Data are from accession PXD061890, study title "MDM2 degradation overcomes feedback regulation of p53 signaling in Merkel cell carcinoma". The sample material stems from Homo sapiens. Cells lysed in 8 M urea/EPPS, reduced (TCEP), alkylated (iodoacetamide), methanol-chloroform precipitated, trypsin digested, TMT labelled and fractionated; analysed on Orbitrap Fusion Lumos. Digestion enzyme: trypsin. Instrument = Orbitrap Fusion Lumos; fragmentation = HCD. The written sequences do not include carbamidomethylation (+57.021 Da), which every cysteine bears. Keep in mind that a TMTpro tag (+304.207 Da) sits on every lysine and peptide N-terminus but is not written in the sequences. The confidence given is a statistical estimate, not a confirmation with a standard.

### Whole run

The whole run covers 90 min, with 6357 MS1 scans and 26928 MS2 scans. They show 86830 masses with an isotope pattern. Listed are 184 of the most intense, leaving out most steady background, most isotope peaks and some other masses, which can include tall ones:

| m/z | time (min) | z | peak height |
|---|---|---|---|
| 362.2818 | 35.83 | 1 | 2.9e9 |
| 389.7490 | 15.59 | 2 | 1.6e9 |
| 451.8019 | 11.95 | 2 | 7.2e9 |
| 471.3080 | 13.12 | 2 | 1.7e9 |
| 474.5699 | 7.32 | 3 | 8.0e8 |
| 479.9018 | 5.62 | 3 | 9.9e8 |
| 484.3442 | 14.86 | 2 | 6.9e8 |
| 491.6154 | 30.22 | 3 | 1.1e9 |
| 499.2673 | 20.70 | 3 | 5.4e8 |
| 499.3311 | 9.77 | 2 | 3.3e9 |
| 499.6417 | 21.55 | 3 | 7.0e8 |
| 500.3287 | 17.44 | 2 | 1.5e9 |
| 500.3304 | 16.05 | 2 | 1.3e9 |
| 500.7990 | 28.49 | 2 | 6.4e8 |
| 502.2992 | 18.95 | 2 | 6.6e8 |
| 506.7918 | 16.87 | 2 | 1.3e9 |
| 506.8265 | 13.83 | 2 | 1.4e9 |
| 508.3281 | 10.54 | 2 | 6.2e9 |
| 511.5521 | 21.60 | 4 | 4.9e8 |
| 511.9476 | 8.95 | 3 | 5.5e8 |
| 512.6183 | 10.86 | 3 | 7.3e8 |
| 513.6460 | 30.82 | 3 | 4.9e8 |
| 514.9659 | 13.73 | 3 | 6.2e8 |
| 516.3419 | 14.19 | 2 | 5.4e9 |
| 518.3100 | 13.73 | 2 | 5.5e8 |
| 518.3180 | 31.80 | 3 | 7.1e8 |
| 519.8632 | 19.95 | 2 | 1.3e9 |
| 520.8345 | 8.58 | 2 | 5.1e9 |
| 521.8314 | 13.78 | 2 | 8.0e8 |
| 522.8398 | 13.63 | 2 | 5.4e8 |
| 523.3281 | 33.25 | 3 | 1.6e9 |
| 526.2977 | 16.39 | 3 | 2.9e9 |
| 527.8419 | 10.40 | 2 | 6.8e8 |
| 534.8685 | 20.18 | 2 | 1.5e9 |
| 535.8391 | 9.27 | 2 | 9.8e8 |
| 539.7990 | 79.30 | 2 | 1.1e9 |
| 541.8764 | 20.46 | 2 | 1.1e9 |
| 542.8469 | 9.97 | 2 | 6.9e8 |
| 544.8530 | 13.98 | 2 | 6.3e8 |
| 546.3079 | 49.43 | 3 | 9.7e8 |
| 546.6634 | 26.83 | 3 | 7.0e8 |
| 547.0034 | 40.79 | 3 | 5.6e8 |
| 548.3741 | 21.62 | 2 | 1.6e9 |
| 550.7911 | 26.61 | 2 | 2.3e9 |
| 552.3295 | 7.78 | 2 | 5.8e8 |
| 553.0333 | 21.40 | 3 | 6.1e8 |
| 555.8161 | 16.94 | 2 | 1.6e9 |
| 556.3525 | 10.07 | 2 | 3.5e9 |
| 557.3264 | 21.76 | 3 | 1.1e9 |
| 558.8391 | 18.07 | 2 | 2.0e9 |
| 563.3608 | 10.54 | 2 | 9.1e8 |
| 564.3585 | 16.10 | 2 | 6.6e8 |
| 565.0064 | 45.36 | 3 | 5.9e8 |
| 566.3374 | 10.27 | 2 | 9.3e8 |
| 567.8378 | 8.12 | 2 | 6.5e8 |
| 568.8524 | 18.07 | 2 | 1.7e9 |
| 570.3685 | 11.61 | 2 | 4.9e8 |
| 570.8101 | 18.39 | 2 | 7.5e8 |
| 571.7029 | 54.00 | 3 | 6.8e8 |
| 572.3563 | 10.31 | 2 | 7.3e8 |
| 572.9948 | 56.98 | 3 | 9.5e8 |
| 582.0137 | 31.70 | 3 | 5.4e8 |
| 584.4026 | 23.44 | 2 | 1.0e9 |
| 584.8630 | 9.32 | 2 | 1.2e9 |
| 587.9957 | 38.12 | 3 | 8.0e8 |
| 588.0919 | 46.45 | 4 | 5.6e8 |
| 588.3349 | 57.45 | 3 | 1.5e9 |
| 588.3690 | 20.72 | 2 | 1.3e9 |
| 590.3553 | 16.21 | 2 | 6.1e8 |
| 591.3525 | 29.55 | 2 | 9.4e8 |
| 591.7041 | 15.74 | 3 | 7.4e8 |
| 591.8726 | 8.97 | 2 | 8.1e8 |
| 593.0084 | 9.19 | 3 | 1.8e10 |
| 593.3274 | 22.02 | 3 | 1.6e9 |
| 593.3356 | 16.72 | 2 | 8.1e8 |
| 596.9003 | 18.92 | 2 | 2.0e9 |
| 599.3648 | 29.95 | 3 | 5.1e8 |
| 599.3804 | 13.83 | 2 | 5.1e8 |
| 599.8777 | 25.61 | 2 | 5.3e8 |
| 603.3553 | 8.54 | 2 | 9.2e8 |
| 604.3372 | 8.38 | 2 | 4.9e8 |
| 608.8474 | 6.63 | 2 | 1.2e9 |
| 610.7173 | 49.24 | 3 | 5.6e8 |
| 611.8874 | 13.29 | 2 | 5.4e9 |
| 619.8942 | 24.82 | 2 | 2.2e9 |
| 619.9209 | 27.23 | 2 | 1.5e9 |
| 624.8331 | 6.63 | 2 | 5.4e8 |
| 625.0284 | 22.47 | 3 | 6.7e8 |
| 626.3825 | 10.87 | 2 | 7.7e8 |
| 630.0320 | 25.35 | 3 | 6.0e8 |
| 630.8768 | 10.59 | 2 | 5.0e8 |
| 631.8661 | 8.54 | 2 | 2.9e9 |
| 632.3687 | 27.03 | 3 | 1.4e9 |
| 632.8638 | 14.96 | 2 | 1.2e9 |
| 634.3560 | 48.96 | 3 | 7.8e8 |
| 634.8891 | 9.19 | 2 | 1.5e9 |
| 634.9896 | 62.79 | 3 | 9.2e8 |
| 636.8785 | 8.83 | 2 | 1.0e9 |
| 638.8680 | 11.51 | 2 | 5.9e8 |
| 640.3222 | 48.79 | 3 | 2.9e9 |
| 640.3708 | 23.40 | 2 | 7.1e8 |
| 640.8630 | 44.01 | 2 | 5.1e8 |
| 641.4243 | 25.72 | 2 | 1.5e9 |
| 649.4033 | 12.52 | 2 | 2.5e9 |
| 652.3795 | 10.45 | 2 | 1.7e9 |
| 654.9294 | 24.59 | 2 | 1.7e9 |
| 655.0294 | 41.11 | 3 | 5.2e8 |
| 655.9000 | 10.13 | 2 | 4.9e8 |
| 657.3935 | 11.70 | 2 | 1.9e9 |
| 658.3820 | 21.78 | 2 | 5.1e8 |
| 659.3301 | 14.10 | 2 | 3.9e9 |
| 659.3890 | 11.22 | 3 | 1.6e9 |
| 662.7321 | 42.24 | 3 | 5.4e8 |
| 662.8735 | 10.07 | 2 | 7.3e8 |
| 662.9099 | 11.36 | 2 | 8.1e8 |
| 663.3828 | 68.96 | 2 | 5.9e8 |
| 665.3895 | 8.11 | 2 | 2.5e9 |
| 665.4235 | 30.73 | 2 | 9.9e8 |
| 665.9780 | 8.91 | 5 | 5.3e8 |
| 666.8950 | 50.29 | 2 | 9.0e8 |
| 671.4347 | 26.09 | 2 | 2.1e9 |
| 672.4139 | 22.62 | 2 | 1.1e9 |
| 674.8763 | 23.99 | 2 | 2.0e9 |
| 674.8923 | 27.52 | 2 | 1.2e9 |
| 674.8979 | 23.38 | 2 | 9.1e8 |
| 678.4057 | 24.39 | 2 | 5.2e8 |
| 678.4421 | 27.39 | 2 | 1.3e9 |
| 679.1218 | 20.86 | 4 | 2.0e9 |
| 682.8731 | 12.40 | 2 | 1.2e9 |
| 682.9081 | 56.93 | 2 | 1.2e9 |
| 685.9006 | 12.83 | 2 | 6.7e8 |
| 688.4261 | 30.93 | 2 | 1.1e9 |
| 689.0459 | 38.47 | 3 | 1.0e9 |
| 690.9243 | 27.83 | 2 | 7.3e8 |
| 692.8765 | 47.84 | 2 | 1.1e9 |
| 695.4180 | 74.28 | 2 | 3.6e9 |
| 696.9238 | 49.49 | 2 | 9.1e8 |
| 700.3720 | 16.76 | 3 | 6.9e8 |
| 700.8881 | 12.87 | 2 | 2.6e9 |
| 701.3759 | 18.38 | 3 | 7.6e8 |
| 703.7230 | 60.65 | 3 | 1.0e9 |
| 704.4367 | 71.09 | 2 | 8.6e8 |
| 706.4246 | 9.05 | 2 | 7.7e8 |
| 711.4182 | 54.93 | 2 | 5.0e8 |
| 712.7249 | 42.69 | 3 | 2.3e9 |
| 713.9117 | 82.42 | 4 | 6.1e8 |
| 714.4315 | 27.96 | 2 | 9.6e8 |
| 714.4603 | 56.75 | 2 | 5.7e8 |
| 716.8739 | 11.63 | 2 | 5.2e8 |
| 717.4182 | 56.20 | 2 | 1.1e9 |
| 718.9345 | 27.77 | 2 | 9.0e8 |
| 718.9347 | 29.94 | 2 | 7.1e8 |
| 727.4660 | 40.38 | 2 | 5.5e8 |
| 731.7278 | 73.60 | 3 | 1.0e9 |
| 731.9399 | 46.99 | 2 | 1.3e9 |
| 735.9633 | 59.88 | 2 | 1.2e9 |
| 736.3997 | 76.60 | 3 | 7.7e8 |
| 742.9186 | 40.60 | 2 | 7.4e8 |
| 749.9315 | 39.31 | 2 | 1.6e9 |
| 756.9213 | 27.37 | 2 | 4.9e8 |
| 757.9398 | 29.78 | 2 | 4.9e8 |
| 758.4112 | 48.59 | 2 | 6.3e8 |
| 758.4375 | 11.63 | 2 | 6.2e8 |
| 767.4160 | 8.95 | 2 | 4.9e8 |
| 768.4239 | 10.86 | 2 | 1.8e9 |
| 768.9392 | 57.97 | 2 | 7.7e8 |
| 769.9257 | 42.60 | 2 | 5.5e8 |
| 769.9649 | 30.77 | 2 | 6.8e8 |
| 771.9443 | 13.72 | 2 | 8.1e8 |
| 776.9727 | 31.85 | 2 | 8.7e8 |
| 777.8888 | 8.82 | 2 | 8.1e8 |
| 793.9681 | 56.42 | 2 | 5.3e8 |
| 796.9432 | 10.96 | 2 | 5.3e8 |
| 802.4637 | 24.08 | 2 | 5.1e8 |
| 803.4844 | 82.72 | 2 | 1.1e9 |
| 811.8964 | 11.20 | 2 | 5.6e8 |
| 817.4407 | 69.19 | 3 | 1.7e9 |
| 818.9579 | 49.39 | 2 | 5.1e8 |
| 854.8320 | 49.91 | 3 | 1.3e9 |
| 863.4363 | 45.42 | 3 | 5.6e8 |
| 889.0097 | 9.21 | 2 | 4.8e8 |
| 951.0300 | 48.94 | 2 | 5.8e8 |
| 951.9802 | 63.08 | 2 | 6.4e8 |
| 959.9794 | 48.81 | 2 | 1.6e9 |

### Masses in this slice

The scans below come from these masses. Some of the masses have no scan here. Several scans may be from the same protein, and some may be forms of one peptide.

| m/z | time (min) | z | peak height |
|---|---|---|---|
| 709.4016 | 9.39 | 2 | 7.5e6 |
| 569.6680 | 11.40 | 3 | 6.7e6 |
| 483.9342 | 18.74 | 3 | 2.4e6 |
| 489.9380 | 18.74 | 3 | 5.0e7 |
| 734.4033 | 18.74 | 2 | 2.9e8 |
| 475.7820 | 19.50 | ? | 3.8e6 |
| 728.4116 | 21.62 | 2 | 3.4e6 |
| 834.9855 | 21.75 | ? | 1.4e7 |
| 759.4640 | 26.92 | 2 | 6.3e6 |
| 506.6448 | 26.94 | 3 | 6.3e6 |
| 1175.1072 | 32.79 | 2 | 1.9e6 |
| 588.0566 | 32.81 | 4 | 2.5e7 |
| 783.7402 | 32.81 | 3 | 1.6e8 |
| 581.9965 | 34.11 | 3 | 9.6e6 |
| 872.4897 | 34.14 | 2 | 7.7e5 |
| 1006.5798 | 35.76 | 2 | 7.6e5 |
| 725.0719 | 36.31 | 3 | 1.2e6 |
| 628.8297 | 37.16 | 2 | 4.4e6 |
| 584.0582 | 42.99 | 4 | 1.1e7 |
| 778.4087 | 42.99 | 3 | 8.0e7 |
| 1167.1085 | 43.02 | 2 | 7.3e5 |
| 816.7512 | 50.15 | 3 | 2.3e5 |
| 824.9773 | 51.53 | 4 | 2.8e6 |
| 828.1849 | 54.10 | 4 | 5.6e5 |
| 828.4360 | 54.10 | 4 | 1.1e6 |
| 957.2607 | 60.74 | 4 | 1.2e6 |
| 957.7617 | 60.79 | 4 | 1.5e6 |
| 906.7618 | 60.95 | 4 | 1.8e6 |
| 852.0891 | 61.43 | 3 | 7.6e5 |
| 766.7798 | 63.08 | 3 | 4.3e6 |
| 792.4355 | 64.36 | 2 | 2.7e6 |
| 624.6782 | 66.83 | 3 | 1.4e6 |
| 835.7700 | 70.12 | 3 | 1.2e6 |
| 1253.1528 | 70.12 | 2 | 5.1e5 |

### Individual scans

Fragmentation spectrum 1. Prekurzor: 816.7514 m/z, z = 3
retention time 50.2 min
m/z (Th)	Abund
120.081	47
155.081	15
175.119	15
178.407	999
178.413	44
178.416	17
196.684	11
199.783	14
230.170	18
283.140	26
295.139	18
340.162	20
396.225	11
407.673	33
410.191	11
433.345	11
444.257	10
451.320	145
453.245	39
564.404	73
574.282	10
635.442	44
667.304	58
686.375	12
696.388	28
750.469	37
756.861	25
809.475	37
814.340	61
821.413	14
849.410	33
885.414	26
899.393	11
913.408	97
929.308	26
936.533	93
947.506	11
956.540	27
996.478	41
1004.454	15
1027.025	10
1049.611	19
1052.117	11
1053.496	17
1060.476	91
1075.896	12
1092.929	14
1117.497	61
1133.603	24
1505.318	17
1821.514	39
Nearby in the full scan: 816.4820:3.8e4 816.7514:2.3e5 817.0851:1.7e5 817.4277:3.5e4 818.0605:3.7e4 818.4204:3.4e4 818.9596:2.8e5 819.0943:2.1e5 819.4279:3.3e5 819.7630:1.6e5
Possible sequences:
  SCDM(ox)VFGPANLGEDAIK (99%)
Identified fragments: 451.32 y1, 564.40 y2, 635.44 y3, 750.47 y4, 936.53 y6, 1049.61 y7, 667.30 b3, 814.34 b4, 913.41 b5, 1060.48 b6, 1117.50 b7, 686.38 y11-NH3++, 849.41 b5-CH4SO, 996.48 b6-CH4SO, 1053.50 b7-CH4SO, 885.41 a5, 283.14 int. PAN, 340.16 int. GPAN, 396.23 int. PANL, 453.25 int. PANLG, 120.08 imm. F

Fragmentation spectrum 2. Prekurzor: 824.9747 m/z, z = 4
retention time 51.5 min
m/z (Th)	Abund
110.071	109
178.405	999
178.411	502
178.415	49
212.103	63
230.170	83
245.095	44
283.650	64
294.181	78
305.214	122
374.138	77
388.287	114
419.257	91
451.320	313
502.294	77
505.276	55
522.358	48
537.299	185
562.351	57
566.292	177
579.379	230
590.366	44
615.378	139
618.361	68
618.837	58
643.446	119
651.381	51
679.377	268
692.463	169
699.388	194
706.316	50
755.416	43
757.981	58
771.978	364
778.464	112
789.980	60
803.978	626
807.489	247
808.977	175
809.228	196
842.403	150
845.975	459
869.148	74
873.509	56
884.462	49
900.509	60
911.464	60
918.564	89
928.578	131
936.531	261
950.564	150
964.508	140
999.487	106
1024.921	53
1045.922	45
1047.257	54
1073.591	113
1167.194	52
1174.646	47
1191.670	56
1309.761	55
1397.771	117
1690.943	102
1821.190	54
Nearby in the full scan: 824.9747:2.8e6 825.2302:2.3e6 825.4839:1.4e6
Possible sequences:
  NM(ox)LPSTPLKPPVPNLHEDIQK (99%)
Identified fragments: 451.32 y1, 579.38 y2, 692.46 y3, 807.49 y4, 936.53 y5, 1073.59 y6, 537.30 y6++, 1397.77 y9, 699.39 y9++, 1690.94 y12, 845.98 y12++, 1167.19 y15++, 778.46 y15+++, 1309.76 y18++, 873.51 y18+++, 419.26 b1, 566.29 b2, 679.38 b3, 964.51 b6, 1174.65 b8, 803.98 b9++, 950.56 b12++, 869.15 b18+++, 562.35 y2-NH3, 502.29 b2-CH4SO, 615.38 b3-CH4SO, 900.51 b6-CH4SO, 651.38 a3, 808.98 prec-CH4SO++++, 212.10 int. PN, 294.18 int. PPV, 505.28 int. PPVPN, 618.36 int. PPVPNL, 643.45 int. PLK, 706.32 int. PNLHED, 928.58 int. PSTPLK, 110.07 imm. H, 305.21 intact tag, 809.23 prec-CH4SO++++ M+1

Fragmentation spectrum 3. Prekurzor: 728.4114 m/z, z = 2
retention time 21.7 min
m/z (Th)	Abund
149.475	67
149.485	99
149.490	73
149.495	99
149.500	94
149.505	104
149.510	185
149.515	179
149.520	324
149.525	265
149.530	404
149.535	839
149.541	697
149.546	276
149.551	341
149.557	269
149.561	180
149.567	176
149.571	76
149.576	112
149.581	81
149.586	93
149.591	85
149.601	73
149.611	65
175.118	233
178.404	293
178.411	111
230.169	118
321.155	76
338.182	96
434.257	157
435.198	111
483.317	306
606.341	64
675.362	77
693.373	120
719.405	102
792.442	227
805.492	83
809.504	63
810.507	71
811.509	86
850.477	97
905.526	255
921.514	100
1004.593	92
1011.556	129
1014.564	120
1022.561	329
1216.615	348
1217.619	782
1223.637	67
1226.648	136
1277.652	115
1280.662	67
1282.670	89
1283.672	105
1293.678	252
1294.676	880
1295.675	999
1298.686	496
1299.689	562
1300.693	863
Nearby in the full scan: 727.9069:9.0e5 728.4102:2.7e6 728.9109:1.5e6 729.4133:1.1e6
Possible sequences:
  ETASVLVNYR (90%)
Identified fragments: 175.12 y1, 338.18 y2, 850.48 y7, 921.51 y8, 1022.56 y9, 434.26 b1, 606.34 b3, 693.37 b4, 792.44 b5, 905.53 b6, 1004.59 b7, 321.16 y2-NH3, 435.20 y3-NH3, 675.36 b4-H2O, 719.41 prec-H2O++

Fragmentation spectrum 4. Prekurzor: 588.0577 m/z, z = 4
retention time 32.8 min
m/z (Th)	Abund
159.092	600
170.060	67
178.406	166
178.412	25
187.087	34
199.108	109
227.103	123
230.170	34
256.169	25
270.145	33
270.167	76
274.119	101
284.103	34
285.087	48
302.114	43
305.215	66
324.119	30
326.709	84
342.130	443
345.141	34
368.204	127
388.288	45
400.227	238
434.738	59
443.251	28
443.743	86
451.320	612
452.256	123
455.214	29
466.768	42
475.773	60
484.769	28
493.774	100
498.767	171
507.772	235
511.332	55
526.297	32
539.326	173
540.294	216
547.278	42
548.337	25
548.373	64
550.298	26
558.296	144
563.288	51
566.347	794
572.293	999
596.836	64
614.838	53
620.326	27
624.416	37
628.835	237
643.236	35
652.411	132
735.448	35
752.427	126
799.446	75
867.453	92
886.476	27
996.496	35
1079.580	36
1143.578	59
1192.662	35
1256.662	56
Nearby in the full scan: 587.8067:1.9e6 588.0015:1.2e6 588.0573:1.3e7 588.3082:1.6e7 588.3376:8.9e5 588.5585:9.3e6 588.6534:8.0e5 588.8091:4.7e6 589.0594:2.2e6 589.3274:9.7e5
Possible sequences:
  PHLM(ox)SQELPEDWDK (99%)
Identified fragments: 451.32 y1, 566.35 y2, 752.43 y3, 867.45 y4, 996.50 y5, 547.28 y6++, 539.33 b2, 270.17 b2++, 652.41 b3, 326.71 b3++, 799.45 b4, 400.23 b4++, 886.48 b5, 443.74 b5++, 507.77 b6++, 1143.58 b7, 572.29 b7++, 1256.66 b8, 628.84 b8++, 548.34 y2-H2O, 368.20 y3-NH3++, 735.45 b4-CH4SO, 434.74 b5-H2O++, 498.77 b6-H2O++, 1079.58 b7-CH4SO, 563.29 b7-H2O++, 1192.66 b8-CH4SO, 620.33 b8-NH3++, 511.33 a2, 624.42 a3, 199.11 int. PE-CO, 227.10 int. PE, 274.12 int. DW-CO, 302.11 int. DW, 324.12 int. PED-H2O, 342.13 int. PED, 345.14 int. SQE, 455.21 int. LPED, 643.24 int. PEDWD, 159.09 imm. W, 305.22 intact tag

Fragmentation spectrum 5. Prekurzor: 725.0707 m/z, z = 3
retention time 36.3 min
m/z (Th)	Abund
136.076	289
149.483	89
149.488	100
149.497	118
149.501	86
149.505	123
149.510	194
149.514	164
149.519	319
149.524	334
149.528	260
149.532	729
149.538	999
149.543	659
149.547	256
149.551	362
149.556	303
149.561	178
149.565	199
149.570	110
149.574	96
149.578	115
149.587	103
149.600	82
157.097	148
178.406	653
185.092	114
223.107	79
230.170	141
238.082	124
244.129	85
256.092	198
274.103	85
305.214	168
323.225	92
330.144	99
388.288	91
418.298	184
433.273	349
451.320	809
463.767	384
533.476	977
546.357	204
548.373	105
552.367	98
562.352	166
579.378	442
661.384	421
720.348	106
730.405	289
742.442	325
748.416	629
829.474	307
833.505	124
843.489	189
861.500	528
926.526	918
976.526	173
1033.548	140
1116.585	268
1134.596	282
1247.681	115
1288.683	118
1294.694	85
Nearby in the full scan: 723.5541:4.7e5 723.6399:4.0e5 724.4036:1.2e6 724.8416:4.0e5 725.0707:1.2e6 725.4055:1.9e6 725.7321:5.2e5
Possible sequences:
  QIDSIN(deam)GTLPSYQK (99%)
Identified fragments: 451.32 y1, 579.38 y2, 742.44 y3, 829.47 y4, 926.53 y5, 463.77 y5++, 433.27 b1, 546.36 b2, 661.38 b3, 748.42 b4, 861.50 b5, 976.53 b6, 1033.55 b7, 1134.60 b8, 1247.68 b9, 562.35 y2-NH3, 1294.69 y9-H2O, 730.41 b4-H2O, 843.49 b5-H2O, 1116.59 b8-H2O, 833.51 a5, 157.10 int. PS-CO, 185.09 int. PS, 256.09 int. N(deam)GT-H2O, 274.10 int. N(deam)GT, 136.08 imm. Y, 305.21 intact tag

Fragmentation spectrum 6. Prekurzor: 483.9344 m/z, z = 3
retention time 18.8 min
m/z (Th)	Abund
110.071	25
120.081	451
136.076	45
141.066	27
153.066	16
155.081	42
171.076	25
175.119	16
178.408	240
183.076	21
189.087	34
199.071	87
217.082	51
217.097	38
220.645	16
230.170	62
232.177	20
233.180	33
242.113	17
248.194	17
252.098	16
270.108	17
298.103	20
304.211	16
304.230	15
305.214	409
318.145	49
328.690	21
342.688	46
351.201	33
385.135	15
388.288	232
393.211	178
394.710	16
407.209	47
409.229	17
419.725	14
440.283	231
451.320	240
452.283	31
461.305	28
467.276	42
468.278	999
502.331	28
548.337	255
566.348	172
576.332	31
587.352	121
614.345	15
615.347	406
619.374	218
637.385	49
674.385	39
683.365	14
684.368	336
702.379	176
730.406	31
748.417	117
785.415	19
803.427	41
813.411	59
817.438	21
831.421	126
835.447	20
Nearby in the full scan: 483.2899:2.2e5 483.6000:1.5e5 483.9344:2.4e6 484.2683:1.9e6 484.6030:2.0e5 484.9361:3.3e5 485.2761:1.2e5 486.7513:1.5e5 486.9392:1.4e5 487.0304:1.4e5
Possible sequences:
  YFSE(-h2o)ADK (55%)
  YFSEAD(-h2o)K (25%)
Identified fragments for the first candidate: 451.32 y1, 566.35 y2, 637.39 y3, 748.42 y4, 835.45 y5, 468.28 b1, 615.35 b2, 702.38 b3, 813.41 b4, 548.34 y2-H2O, 619.37 y3-H2O, 730.41 y4-H2O, 817.44 y5-H2O, 684.37 b3-H2O, 440.28 a1, 587.35 a2, 674.39 a3, 785.42 a4, 155.08 int. E(-h2o)A-CO, 171.08 int. SE(-h2o)-CO, 183.08 int. E(-h2o)A, 199.07 int. SE(-h2o), 252.10 int. SE(-h2o)A-H2O, 270.11 int. SE(-h2o)A, 298.10 int. E(-h2o)AD, 385.14 int. SE(-h2o)AD, 120.08 imm. F, 136.08 imm. Y, 305.21 intact tag

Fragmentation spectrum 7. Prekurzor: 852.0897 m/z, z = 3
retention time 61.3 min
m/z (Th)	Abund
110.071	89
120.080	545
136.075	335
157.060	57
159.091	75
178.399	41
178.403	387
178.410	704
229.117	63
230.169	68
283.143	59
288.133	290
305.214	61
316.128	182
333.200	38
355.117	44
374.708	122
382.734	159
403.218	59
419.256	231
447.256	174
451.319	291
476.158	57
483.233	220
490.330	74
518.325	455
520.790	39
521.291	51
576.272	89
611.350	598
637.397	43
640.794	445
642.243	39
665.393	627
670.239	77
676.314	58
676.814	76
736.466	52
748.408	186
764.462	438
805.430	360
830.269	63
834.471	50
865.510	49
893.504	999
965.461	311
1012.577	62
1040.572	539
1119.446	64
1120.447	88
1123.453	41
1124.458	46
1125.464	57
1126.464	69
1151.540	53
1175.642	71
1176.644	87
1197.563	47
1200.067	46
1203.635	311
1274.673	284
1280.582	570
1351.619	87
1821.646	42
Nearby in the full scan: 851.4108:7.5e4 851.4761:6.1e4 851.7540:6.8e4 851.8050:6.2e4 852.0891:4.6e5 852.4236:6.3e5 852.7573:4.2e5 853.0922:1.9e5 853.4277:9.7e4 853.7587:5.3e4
Possible sequences: unknown

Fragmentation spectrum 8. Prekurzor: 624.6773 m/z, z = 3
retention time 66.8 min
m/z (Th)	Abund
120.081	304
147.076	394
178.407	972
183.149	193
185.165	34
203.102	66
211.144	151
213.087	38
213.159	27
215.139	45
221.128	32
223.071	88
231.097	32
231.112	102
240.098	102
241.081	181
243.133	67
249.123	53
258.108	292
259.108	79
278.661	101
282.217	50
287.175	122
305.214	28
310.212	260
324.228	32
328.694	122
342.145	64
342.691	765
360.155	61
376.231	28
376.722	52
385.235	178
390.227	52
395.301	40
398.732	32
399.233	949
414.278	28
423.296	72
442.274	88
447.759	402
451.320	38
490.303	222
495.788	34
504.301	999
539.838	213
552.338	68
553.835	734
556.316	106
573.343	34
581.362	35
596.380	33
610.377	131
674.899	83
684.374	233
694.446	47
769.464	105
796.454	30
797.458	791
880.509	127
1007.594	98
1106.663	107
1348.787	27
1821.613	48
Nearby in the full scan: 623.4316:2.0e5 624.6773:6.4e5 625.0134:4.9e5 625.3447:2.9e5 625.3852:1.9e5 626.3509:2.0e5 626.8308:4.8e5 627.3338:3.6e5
Possible sequences:
  HNQLPLVIEFTEQ (99%)
Identified fragments: 147.08 y1, 442.27 b1, 556.32 b2, 278.66 b2++, 684.37 b3, 342.69 b3++, 797.46 b4, 399.23 b4++, 447.76 b5++, 1007.59 b6, 504.30 b6++, 1106.66 b7, 553.84 b7++, 610.38 b8++, 1348.79 b9, 674.90 b9++, 258.11 y2-H2O, 390.23 b4-H2O++, 495.79 b6-NH3++, 414.28 a1, 769.46 a4, 183.15 int. LP-CO, 185.17 int. LV-CO, 203.10 int. TE-CO, 211.14 int. LP, 213.09 int. TE-H2O, 213.16 int. LV, 215.14 int. IE-CO, 221.13 int. FT-CO, 231.10 int. TE, 231.11 int. FT-H2O, 243.13 int. IE, 249.12 int. FT, 310.21 int. PLV, 324.23 int. LPL, 423.30 int. LPLV, 552.34 int. PLVIE, 120.08 imm. F, 305.21 intact tag

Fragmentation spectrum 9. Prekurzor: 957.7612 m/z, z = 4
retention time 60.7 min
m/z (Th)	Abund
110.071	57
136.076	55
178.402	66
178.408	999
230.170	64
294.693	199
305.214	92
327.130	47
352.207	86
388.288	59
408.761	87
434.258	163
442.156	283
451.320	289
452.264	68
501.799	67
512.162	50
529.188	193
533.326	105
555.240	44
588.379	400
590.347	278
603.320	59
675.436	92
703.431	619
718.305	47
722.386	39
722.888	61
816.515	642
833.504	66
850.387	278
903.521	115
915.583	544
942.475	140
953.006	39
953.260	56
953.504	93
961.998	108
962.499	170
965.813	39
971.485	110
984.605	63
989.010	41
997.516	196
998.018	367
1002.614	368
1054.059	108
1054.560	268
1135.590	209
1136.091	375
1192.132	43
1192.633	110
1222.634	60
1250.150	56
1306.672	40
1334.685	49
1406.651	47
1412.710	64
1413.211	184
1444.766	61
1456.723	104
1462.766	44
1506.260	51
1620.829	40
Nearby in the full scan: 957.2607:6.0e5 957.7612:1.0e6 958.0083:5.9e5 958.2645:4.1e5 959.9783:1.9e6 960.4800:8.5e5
Possible sequences:
  EVGILVSPDNDIYIAGGYRPSSSEVSIDHK picked at isotope +2 (95%)
Identified fragments: 451.32 y1, 588.38 y2, 294.69 y2++, 352.21 y3++, 903.52 y5, 452.26 y5++, 501.80 y6++, 962.00 y15++, 997.52 y16++, 1054.06 y17++, 1135.59 y18++, 1192.13 y19++, 1306.67 y21++, 434.26 b1, 533.33 b2, 590.35 b3, 703.43 b4, 816.52 b5, 915.58 b6, 1002.61 b7, 1412.71 b24++, 989.01 y16-NH3++, 984.61 b7-H2O, 675.44 a4, 953.01 prec-NH3++++, 327.13 int. PDN, 442.16 int. PDND, 555.24 int. PDNDI, 718.31 int. PDNDIY, 110.07 imm. H, 136.08 imm. Y, 305.21 intact tag, 953.26 prec-NH3++++ M+1, 953.50 prec-NH3++++ M+2, 962.50 y15++ M+1, 998.02 y16++ M+1, 1054.56 y17++ M+1, 1136.09 y18++ M+1, 1192.63 y19++ M+1, 1413.21 b24++ M+1

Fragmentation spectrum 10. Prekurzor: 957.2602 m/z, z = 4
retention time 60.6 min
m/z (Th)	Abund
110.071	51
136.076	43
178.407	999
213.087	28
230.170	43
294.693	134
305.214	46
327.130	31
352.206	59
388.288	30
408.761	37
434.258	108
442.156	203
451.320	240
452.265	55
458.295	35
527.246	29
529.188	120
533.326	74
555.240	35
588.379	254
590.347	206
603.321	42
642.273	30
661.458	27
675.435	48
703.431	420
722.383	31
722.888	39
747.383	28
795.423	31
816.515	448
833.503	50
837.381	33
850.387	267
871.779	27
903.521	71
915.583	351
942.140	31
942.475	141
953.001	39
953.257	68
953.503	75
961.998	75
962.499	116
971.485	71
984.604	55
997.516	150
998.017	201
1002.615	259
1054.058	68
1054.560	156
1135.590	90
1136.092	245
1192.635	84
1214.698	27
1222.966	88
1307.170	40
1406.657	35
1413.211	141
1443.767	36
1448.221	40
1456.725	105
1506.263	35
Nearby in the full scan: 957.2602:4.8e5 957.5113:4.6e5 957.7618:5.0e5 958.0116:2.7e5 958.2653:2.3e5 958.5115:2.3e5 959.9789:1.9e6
Possible sequences:
  EVGILVSPDNDIYIAGGYRPSSSEVSIDHK (99%)
Identified fragments: 451.32 y1, 588.38 y2, 294.69 y2++, 352.21 y3++, 903.52 y5, 452.27 y5++, 962.00 y15++, 997.52 y16++, 1054.06 y17++, 1135.59 y18++, 942.14 y23+++, 434.26 b1, 533.33 b2, 590.35 b3, 703.43 b4, 816.52 b5, 915.58 b6, 1002.62 b7, 1214.70 b9, 1443.77 b11, 984.60 b7-H2O, 675.44 a4, 953.00 prec-NH3++++, 213.09 int. PD, 327.13 int. PDN, 442.16 int. PDND, 555.24 int. PDNDI, 110.07 imm. H, 136.08 imm. Y, 305.21 intact tag, 953.26 prec-NH3++++ M+1, 953.50 prec-NH3++++ M+2, 962.50 y15++ M+1, 998.02 y16++ M+1, 1054.56 y17++ M+1

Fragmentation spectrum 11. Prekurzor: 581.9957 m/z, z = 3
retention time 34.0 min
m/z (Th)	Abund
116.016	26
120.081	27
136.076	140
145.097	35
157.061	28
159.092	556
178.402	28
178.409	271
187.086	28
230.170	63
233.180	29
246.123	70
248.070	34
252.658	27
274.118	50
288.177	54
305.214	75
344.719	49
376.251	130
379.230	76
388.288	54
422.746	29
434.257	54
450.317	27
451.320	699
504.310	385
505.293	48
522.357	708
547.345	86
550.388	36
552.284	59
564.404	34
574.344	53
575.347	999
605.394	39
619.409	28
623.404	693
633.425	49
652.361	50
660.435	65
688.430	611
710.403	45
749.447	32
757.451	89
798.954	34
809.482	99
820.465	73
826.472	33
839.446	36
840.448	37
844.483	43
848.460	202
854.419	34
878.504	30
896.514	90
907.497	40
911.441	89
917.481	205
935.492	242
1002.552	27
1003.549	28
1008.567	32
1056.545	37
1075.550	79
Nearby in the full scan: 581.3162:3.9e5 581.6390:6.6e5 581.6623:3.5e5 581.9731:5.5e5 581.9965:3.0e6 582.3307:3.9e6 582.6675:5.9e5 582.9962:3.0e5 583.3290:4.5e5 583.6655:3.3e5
Possible sequences:
  AQALCSWTAK (99%)
Identified fragments: 451.32 y1, 522.36 y2, 623.40 y3, 809.48 y4, 896.51 y5, 1056.55 y6, 376.25 b1, 504.31 b2, 575.35 b3, 688.43 b4, 848.46 b5, 935.49 b6, 605.39 y3-H2O, 878.50 y5-H2O, 917.48 b6-H2O, 660.44 a4, 820.47 a5, 907.50 a6, 246.12 int. SW-CO, 248.07 int. CS, 274.12 int. SW, 159.09 imm. W, 305.21 intact tag

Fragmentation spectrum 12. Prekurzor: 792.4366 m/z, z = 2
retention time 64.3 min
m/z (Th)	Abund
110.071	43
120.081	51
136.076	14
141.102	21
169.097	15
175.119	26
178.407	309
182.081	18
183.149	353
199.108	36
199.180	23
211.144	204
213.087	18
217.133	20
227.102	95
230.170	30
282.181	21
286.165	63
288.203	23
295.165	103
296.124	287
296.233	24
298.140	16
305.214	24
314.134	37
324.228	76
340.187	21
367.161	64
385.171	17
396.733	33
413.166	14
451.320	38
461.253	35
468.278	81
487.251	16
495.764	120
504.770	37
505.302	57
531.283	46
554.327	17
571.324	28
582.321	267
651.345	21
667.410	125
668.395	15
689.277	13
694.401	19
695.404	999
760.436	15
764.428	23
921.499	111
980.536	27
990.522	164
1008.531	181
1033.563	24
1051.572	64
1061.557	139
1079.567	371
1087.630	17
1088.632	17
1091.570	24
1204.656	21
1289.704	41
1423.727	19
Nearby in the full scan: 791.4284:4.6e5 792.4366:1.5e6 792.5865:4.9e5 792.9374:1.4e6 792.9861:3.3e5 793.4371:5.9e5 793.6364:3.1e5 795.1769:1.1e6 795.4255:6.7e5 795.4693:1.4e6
Possible sequences:
  YNLPESAPLIY (99%)
Identified fragments: 182.08 y1, 295.17 y2, 505.30 y4, 468.28 b1, 582.32 b2, 695.40 b3, 921.50 b5, 1008.53 b6, 1079.57 b7, 1289.70 b9, 990.52 b6-H2O, 1061.56 b7-H2O, 554.33 a2, 667.41 a3, 980.54 a6, 1051.57 a7, 141.10 int. AP-CO, 169.10 int. AP, 183.15 int. LP-CO, 199.11 int. PE-CO, 211.14 int. LP, 227.10 int. PE, 282.18 int. APL, 296.12 int. PES-H2O, 314.13 int. PES, 324.23 int. PLI, 340.19 int. LPE, 385.17 int. PESA, 136.08 imm. Y, 305.21 intact tag

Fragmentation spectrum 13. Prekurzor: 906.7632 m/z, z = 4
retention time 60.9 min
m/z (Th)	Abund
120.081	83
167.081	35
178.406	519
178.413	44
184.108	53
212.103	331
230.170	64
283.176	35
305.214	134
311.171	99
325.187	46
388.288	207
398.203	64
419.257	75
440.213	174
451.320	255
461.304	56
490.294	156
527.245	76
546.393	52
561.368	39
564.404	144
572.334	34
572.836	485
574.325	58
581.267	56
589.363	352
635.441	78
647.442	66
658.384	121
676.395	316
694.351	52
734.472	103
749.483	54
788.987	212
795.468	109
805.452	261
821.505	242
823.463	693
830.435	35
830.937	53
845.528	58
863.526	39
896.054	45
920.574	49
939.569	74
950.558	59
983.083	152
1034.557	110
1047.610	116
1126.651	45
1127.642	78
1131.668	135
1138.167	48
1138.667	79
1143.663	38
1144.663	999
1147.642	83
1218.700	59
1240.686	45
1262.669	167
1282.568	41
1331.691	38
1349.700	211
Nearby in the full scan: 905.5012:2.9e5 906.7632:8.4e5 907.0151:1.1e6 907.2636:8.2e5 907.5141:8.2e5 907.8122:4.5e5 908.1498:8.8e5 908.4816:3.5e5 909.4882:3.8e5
Possible sequences:
  NAVSFPNLDSPNVSSTLKPPSNNAIK (99%)
Identified fragments: 451.32 y1, 564.40 y2, 635.44 y3, 749.48 y4, 863.53 y5, 950.56 y6, 1047.61 y7, 1144.66 y8, 572.84 y8++, 788.99 y9++, 845.53 y10++, 896.05 y11++, 939.57 y12++, 983.08 y13++, 1138.17 y16++, 419.26 b1, 490.29 b2, 589.36 b3, 676.40 b4, 823.46 b5, 1034.56 b7, 1147.64 b8, 1262.67 b9, 1349.70 b10, 1240.69 b18++, 546.39 y2-H2O, 1126.65 y8-H2O, 1127.64 y8-NH3, 572.33 b3-NH3, 658.38 b4-H2O, 805.45 b5-H2O, 1331.69 b10-H2O, 561.37 a3, 795.47 a5, 184.11 int. PN-CO, 212.10 int. PN, 311.17 int. PNV, 325.19 int. PNL, 398.20 int. SPNV, 440.21 int. PNLD, 527.25 int. PNLDS, 581.27 int. PPSNNA, 647.44 int. TLK, 734.47 int. STLK, 120.08 imm. F, 305.21 intact tag, 1138.67 y16++ M+1

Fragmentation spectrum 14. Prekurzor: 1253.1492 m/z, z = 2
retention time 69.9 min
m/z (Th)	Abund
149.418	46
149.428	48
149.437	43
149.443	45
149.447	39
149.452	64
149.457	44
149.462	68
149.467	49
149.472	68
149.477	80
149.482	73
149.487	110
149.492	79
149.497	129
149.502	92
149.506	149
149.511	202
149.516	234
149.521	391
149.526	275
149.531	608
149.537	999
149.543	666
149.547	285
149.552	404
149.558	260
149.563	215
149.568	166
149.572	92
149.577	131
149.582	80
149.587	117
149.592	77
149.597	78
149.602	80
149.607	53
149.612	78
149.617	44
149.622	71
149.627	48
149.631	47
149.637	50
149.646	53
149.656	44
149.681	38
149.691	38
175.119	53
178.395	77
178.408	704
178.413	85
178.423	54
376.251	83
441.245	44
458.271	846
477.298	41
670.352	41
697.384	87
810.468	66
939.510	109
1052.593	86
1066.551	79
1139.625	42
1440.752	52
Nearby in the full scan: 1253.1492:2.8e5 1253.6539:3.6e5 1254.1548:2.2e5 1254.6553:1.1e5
Possible sequences:
  ATGYLELSNWPEVAPDPSVR (99%)
Identified fragments: 175.12 y1, 458.27 y4, 670.35 y6, 1066.55 y10, 376.25 b1, 477.30 b2, 697.38 b4, 810.47 b5, 939.51 b6, 1052.59 b7, 1139.63 b8, 441.25 y4-NH3

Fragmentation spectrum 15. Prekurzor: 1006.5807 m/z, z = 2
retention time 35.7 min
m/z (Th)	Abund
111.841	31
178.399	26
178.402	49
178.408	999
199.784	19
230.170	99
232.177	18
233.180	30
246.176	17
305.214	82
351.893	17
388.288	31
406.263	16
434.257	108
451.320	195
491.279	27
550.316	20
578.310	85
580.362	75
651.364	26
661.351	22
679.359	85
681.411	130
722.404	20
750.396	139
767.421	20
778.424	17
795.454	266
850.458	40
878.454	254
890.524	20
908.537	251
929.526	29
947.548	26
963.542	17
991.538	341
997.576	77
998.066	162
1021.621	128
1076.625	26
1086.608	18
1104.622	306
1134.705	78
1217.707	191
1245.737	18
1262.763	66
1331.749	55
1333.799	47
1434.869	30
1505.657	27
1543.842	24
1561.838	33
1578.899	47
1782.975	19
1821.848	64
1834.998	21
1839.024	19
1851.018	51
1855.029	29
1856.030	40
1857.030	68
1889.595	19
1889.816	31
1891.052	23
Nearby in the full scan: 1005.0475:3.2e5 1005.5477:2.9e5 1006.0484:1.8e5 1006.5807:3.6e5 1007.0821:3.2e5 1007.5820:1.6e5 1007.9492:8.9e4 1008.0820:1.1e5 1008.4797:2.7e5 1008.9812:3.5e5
Possible sequences:
  EGSTAQLIINTEK (99%)
Identified fragments: 451.32 y1, 580.36 y2, 681.41 y3, 795.45 y4, 908.54 y5, 1021.62 y6, 1134.71 y7, 1262.76 y8, 1333.80 y9, 1578.90 y12, 434.26 b1, 491.28 b2, 578.31 b3, 679.36 b4, 750.40 b5, 878.45 b6, 991.54 b7, 1104.62 b8, 1217.71 b9, 1331.75 b10, 1561.84 b12, 778.42 y4-NH3, 890.52 y5-H2O, 1245.74 y8-NH3, 661.35 b4-H2O, 1086.61 b8-H2O, 1543.84 b12-H2O, 406.26 a1, 550.32 a3, 651.36 a4, 722.40 a5, 850.46 a6, 963.54 a7, 1076.63 a8, 997.58 prec-H2O++, 998.07 prec-NH3++, 305.21 intact tag

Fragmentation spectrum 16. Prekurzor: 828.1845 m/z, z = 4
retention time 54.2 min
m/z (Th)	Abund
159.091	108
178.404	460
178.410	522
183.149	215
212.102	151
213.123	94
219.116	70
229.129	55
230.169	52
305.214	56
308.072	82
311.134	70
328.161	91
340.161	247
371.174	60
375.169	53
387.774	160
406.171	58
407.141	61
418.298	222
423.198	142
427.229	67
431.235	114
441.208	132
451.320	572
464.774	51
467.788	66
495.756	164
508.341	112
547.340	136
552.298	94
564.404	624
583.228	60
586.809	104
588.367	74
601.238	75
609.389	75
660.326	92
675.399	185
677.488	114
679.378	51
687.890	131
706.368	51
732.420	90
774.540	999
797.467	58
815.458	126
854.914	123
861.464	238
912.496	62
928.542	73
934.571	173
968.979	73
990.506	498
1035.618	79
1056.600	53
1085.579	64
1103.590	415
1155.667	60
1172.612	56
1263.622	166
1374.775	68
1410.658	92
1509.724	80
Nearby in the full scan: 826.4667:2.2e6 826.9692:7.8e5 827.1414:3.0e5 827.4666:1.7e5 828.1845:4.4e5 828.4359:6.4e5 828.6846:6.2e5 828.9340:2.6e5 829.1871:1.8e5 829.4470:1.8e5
Possible sequences:
  LEQGEELCM(ox)VQAQVPNQTCPILK (99%)
Identified fragments: 451.32 y1, 564.40 y2, 677.49 y3, 774.54 y4, 387.77 y4++, 934.57 y5, 467.79 y5++, 1035.62 y6, 1374.78 y9, 687.89 y9++, 418.30 b1, 547.34 b2, 675.40 b3, 732.42 b4, 861.46 b5, 990.51 b6, 1103.59 b7, 1263.62 b8, 1410.66 b9, 1509.72 b10, 679.38 y9-NH3++, 1085.58 b7-H2O, 212.10 int. PN, 308.07 int. CM(ox), 328.16 int. QAQ, 340.16 int. PNQ, 371.17 int. CPI, 375.17 int. M(ox)VQ, 407.14 int. CM(ox)V, 427.23 int. VQAQ, 441.21 int. PNQT, 601.24 int. PNQTC, 305.21 intact tag

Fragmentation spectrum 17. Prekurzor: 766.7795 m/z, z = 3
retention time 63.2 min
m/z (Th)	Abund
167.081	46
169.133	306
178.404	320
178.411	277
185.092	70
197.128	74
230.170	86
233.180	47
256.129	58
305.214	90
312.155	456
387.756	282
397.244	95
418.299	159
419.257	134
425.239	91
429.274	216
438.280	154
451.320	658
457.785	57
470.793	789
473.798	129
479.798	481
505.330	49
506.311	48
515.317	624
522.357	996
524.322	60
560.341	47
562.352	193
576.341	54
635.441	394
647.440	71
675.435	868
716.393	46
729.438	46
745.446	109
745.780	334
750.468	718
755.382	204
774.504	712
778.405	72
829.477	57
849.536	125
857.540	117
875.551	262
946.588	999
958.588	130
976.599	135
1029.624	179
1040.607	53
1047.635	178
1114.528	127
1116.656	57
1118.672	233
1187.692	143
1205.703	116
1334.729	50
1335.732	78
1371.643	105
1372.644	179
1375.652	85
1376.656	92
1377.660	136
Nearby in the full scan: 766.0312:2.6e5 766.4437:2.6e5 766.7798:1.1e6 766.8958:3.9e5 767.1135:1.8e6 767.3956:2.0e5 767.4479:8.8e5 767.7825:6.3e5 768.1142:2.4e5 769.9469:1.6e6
Possible sequences:
  ISGLVTTAASM(ox)PVDIAK (99%)
Identified fragments: 451.32 y1, 522.36 y2, 635.44 y3, 750.47 y4, 849.54 y5, 946.59 y6, 473.80 y6++, 418.30 b1, 505.33 b2, 562.35 b3, 675.44 b4, 774.50 b5, 875.55 b6, 976.60 b7, 1047.64 b8, 1118.67 b9, 1205.70 b10, 1116.66 y8-CH4SO, 857.54 b6-H2O, 958.59 b7-H2O, 1029.62 b8-H2O, 1187.69 b10-H2O, 1334.73 b11-H2O, 647.44 a4, 745.45 prec-CH4SO+++, 169.13 int. PV-CO, 197.13 int. PV, 312.16 int. PVD, 425.24 int. PVDI, 305.21 intact tag, 1335.73 b11-H2O M+1

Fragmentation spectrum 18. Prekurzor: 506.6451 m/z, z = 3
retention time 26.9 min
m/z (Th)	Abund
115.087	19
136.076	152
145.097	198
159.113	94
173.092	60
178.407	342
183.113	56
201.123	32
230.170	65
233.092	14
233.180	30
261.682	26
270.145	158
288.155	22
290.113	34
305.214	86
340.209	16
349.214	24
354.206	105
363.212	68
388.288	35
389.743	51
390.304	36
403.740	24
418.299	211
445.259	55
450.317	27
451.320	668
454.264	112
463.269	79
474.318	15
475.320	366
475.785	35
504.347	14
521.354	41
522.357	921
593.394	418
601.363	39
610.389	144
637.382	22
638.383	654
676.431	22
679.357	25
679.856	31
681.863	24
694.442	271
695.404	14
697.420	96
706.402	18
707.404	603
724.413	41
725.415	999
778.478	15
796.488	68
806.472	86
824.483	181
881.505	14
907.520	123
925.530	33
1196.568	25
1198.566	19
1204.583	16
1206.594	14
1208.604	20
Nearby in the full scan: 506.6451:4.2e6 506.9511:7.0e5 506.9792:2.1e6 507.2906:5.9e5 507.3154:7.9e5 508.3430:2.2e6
Possible sequences:
  LGYSVTAAK (99%)
Identified fragments: 451.32 y1, 522.36 y2, 261.68 y2++, 593.39 y3, 694.44 y4, 418.30 b1, 475.32 b2, 638.38 b3, 725.42 b4, 824.48 b5, 925.53 b6, 504.35 y2-H2O, 676.43 y4-H2O, 707.40 b4-H2O, 806.47 b5-H2O, 907.52 b6-H2O, 390.30 a1, 610.39 a3, 697.42 a4, 796.49 a5, 145.10 int. TA-CO, 173.09 int. TA, 183.11 int. VT-H2O, 201.12 int. VT, 270.15 int. SVT-H2O, 288.16 int. SVT, 136.08 imm. Y, 305.21 intact tag

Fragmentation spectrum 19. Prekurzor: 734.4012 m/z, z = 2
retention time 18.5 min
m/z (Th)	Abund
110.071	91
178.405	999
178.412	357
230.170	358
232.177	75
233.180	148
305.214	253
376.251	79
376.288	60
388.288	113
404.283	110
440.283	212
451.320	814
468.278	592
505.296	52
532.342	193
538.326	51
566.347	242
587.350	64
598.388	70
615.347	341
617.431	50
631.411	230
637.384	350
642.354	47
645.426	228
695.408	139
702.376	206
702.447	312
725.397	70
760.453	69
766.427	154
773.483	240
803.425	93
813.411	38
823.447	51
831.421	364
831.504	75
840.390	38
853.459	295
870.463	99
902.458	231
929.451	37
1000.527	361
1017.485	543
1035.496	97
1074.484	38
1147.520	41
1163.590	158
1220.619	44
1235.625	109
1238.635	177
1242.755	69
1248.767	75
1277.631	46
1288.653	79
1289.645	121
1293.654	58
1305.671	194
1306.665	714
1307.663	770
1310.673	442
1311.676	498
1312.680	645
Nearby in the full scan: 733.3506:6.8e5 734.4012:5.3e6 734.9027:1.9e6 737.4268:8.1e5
Possible sequences:
  YFSEADK (99%)
Identified fragments: 451.32 y1, 566.35 y2, 637.38 y3, 766.43 y4, 853.46 y5, 1000.53 y6, 468.28 b1, 615.35 b2, 702.38 b3, 831.42 b4, 902.46 b5, 1017.49 b6, 813.41 b4-H2O, 440.28 a1, 587.35 a2, 803.43 a4, 725.40 prec-H2O++, 305.21 intact tag

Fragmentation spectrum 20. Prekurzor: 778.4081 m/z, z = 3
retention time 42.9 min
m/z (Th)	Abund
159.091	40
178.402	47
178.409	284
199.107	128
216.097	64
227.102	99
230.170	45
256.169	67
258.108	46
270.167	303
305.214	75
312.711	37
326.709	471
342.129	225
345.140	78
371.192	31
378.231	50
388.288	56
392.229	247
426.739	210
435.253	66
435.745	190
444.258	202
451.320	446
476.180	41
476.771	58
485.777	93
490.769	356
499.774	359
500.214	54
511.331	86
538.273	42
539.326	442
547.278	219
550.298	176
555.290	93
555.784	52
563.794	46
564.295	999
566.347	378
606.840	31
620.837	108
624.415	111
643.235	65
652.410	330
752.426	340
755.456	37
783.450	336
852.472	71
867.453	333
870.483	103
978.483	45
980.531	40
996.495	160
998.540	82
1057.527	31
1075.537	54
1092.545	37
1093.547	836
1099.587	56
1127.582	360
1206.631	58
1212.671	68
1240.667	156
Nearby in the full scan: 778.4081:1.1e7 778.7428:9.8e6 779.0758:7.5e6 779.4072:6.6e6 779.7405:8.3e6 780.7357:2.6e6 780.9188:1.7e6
Relative to scan 4, this peptide measures about 16.00 Da lighter. Shared peaks include scan 4's b3, b3++, y1, y2, y3, y4, y5 and y6++. Shifted by that mass, divided by the ion's charge: scan 4's b4 to 783.45, b4++ to 392.23, b5 to 870.48, b5++ to 435.75, b6++ to 499.77.
Possible sequences:
  PHLMSQELPEDWDK (99%)
Identified fragments: 451.32 y1, 566.35 y2, 752.43 y3, 867.45 y4, 996.50 y5, 1093.55 y6, 547.28 y6++, 1206.63 y7, 539.33 b2, 270.17 b2++, 652.41 b3, 326.71 b3++, 783.45 b4, 392.23 b4++, 870.48 b5, 435.75 b5++, 998.54 b6, 499.77 b6++, 1127.58 b7, 564.30 b7++, 1240.67 b8, 620.84 b8++, 978.48 y5-H2O, 1075.54 y6-H2O, 538.27 y6-H2O++, 852.47 b5-H2O, 426.74 b5-H2O++, 980.53 b6-H2O, 490.77 b6-H2O++, 555.29 b7-H2O++, 555.78 b7-NH3++, 511.33 a2, 624.42 a3, 755.46 a4, 1099.59 a7, 1212.67 a8, 199.11 int. PE-CO, 216.10 int. SQ, 227.10 int. PE, 258.11 int. QE, 342.13 int. PED, 345.14 int. SQE, 371.19 int. QEL, 476.18 int. MSQE, 643.24 int. PEDWD, 159.09 imm. W, 305.21 intact tag

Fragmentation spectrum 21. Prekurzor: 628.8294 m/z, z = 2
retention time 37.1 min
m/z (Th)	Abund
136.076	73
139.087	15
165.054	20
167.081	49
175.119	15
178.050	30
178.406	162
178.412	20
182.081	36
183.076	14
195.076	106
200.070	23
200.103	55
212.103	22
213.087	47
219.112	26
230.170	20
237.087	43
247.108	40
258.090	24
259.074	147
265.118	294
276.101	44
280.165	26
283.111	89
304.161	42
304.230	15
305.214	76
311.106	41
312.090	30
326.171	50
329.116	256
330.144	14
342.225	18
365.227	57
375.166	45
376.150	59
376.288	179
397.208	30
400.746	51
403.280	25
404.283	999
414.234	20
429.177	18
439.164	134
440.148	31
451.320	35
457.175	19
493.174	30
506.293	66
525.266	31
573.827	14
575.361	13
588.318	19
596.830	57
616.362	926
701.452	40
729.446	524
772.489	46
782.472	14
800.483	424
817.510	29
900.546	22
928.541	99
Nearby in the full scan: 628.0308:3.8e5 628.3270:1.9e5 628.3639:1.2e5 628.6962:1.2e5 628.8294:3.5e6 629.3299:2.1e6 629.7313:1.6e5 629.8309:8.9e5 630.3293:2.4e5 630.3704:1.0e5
Possible sequences:
  VPDLAQM(ox)Y (99%)
Identified fragments: 182.08 y1, 329.12 y2, 457.18 y3, 404.28 b1, 616.36 b3, 729.45 b4, 800.48 b5, 928.54 b6, 265.12 y2-CH4SO, 311.11 y2-H2O, 439.16 y3-H2O, 440.15 y3-NH3, 782.47 b5-H2O, 376.29 a1, 701.45 a4, 772.49 a5, 900.55 a6, 596.83 prec-CH4SO++, 200.10 int. AQ, 213.09 int. PD, 276.10 int. QM(ox), 326.17 int. PDL, 397.21 int. PDLA, 525.27 int. PDLAQ, 136.08 imm. Y, 305.21 intact tag

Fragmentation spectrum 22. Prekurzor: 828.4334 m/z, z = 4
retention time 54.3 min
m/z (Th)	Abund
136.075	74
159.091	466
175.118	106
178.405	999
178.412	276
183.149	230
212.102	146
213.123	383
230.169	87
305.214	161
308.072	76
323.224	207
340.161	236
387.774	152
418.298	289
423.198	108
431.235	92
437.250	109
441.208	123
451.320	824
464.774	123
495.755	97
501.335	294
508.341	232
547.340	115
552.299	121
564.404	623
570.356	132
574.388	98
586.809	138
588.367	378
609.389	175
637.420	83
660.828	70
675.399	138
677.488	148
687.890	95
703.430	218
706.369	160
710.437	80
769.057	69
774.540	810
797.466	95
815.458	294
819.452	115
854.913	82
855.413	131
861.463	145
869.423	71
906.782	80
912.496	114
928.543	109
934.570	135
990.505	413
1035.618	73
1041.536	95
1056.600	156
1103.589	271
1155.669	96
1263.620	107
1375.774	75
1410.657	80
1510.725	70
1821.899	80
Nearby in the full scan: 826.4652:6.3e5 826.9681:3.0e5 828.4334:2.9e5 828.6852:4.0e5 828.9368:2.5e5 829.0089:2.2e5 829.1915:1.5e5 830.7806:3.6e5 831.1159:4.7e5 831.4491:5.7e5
Possible sequences:
  LEQGEELCM(ox)VQAQVPNQTCPILK picked at isotope +1 (90%)
Identified fragments: 451.32 y1, 564.40 y2, 677.49 y3, 774.54 y4, 387.77 y4++, 934.57 y5, 1035.62 y6, 687.89 y9++, 418.30 b1, 547.34 b2, 675.40 b3, 861.46 b5, 990.51 b6, 1103.59 b7, 1263.62 b8, 1410.66 b9, 340.16 int. PNQ, 441.21 int. PNQT, 305.21 intact tag

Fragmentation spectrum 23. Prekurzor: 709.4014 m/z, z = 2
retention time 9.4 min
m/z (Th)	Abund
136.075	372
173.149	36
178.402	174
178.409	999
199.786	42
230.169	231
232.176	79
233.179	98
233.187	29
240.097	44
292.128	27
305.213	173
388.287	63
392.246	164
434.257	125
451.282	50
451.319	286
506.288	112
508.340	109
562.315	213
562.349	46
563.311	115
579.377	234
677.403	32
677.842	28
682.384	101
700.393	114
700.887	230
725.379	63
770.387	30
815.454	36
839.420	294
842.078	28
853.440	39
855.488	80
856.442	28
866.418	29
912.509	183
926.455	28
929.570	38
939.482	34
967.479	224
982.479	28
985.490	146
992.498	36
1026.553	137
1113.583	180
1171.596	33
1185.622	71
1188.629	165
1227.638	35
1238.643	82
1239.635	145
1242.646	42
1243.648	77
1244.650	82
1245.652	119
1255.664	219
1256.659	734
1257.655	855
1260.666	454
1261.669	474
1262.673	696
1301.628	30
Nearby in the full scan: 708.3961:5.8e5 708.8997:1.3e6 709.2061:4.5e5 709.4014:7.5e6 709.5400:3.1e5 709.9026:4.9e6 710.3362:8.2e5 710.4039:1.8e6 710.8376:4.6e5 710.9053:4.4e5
Possible sequences:
  SNGFEQK (98%)
Identified fragments: 451.32 y1, 579.38 y2, 855.49 y4, 912.51 y5, 1026.55 y6, 392.25 b1, 506.29 b2, 563.31 b3, 839.42 b5, 967.48 b6, 562.35 y2-NH3, 939.48 a6, 700.39 prec-H2O++, 700.89 prec-NH3++, 305.21 intact tag

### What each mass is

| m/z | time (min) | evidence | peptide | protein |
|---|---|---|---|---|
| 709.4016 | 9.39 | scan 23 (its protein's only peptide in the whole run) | SNGFEQK | BUD13 (rests on one peptide) |
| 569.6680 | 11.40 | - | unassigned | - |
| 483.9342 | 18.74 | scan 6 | YFSE(-h2o)ADK (site uncertain) | IMPDH2 |
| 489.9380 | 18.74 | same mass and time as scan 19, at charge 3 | YFSEADK | IMPDH2 |
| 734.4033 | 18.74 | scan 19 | YFSEADK | IMPDH2 |
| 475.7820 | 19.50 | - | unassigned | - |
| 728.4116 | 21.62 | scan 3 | ETASVLVNYR | ITSN2 |
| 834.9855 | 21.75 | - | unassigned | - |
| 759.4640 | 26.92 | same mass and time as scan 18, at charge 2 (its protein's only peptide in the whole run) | LGYSVTAAK | SFXN3 (rests on one peptide) |
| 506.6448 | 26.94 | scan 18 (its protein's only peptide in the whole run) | LGYSVTAAK | SFXN3 (rests on one peptide) |
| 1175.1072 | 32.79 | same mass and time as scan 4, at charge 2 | PHLM(ox)SQELPEDWDK | P4HB |
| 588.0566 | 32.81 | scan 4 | PHLM(ox)SQELPEDWDK | P4HB |
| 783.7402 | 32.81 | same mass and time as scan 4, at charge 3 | PHLM(ox)SQELPEDWDK | P4HB |
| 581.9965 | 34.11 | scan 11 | AQALCSWTAK | ITSN2 |
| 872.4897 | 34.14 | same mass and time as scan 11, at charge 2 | AQALCSWTAK | ITSN2 |
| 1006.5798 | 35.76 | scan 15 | EGSTAQLIINTEK | AP3B1 |
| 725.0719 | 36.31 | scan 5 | QIDSIN(deam)GTLPSYQK | ITSN2 |
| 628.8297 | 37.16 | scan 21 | VPDLAQM(ox)Y | CUL4A |
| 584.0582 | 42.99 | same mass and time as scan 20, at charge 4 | PHLMSQELPEDWDK | P4HB |
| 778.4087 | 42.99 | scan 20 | PHLMSQELPEDWDK | P4HB |
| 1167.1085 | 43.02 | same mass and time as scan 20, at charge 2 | PHLMSQELPEDWDK | P4HB |
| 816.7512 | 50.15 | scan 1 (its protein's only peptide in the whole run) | SCDM(ox)VFGPANLGEDAIK | TRPM7 (rests on one peptide) |
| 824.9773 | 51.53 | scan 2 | NM(ox)LPSTPLKPPVPNLHEDIQK | SEC24A |
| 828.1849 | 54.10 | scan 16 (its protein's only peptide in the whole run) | LEQGEELCM(ox)VQAQVPNQTCPILK | ZNF268 (rests on one peptide) |
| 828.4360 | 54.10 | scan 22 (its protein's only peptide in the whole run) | LEQGEELCM(ox)VQAQVPNQTCPILK picked at isotope +1 | ZNF268 (rests on one peptide) |
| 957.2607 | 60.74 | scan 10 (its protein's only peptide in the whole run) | EVGILVSPDNDIYIAGGYRPSSSEVSIDHK | KBTBD8 (rests on one peptide) |
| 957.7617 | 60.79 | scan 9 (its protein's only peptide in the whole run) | EVGILVSPDNDIYIAGGYRPSSSEVSIDHK picked at isotope +2 | KBTBD8 (rests on one peptide) |
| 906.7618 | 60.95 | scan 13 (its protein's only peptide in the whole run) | NAVSFPNLDSPNVSSTLKPPSNNAIK | NPAT (rests on one peptide) |
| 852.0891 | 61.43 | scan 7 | unassigned | - |
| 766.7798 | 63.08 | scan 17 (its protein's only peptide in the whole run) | ISGLVTTAASM(ox)PVDIAK | SLC25A11 (rests on one peptide) |
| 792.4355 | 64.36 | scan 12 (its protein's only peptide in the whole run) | YNLPESAPLIY | NT5DC1 (rests on one peptide) |
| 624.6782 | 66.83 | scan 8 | HNQLPLVIEFTEQ | P4HB |
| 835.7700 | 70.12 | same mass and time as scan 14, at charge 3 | ATGYLELSNWPEVAPDPSVR | AP3B1 |
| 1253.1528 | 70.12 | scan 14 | ATGYLELSNWPEVAPDPSVR | AP3B1 |

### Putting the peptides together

- Scans 3, 5 and 11: 3 peptides of Intersectin-2 (ITSN2, Q9NZM3). These scans cover residues 336-349, 754-763 and 903-912 of its 1697 residues.
- Scans 4, 8 and 20: 2 peptides of Protein disulfide-isomerase (P4HB, P07237). These scans cover residues 231-243 and 353-366 of its 508 residues.
- Scans 14 and 15: 2 peptides of AP-3 complex subunit beta-1 (AP3B1, O00203). These scans cover residues 630-649 and 1064-1076 of its 1094 residues.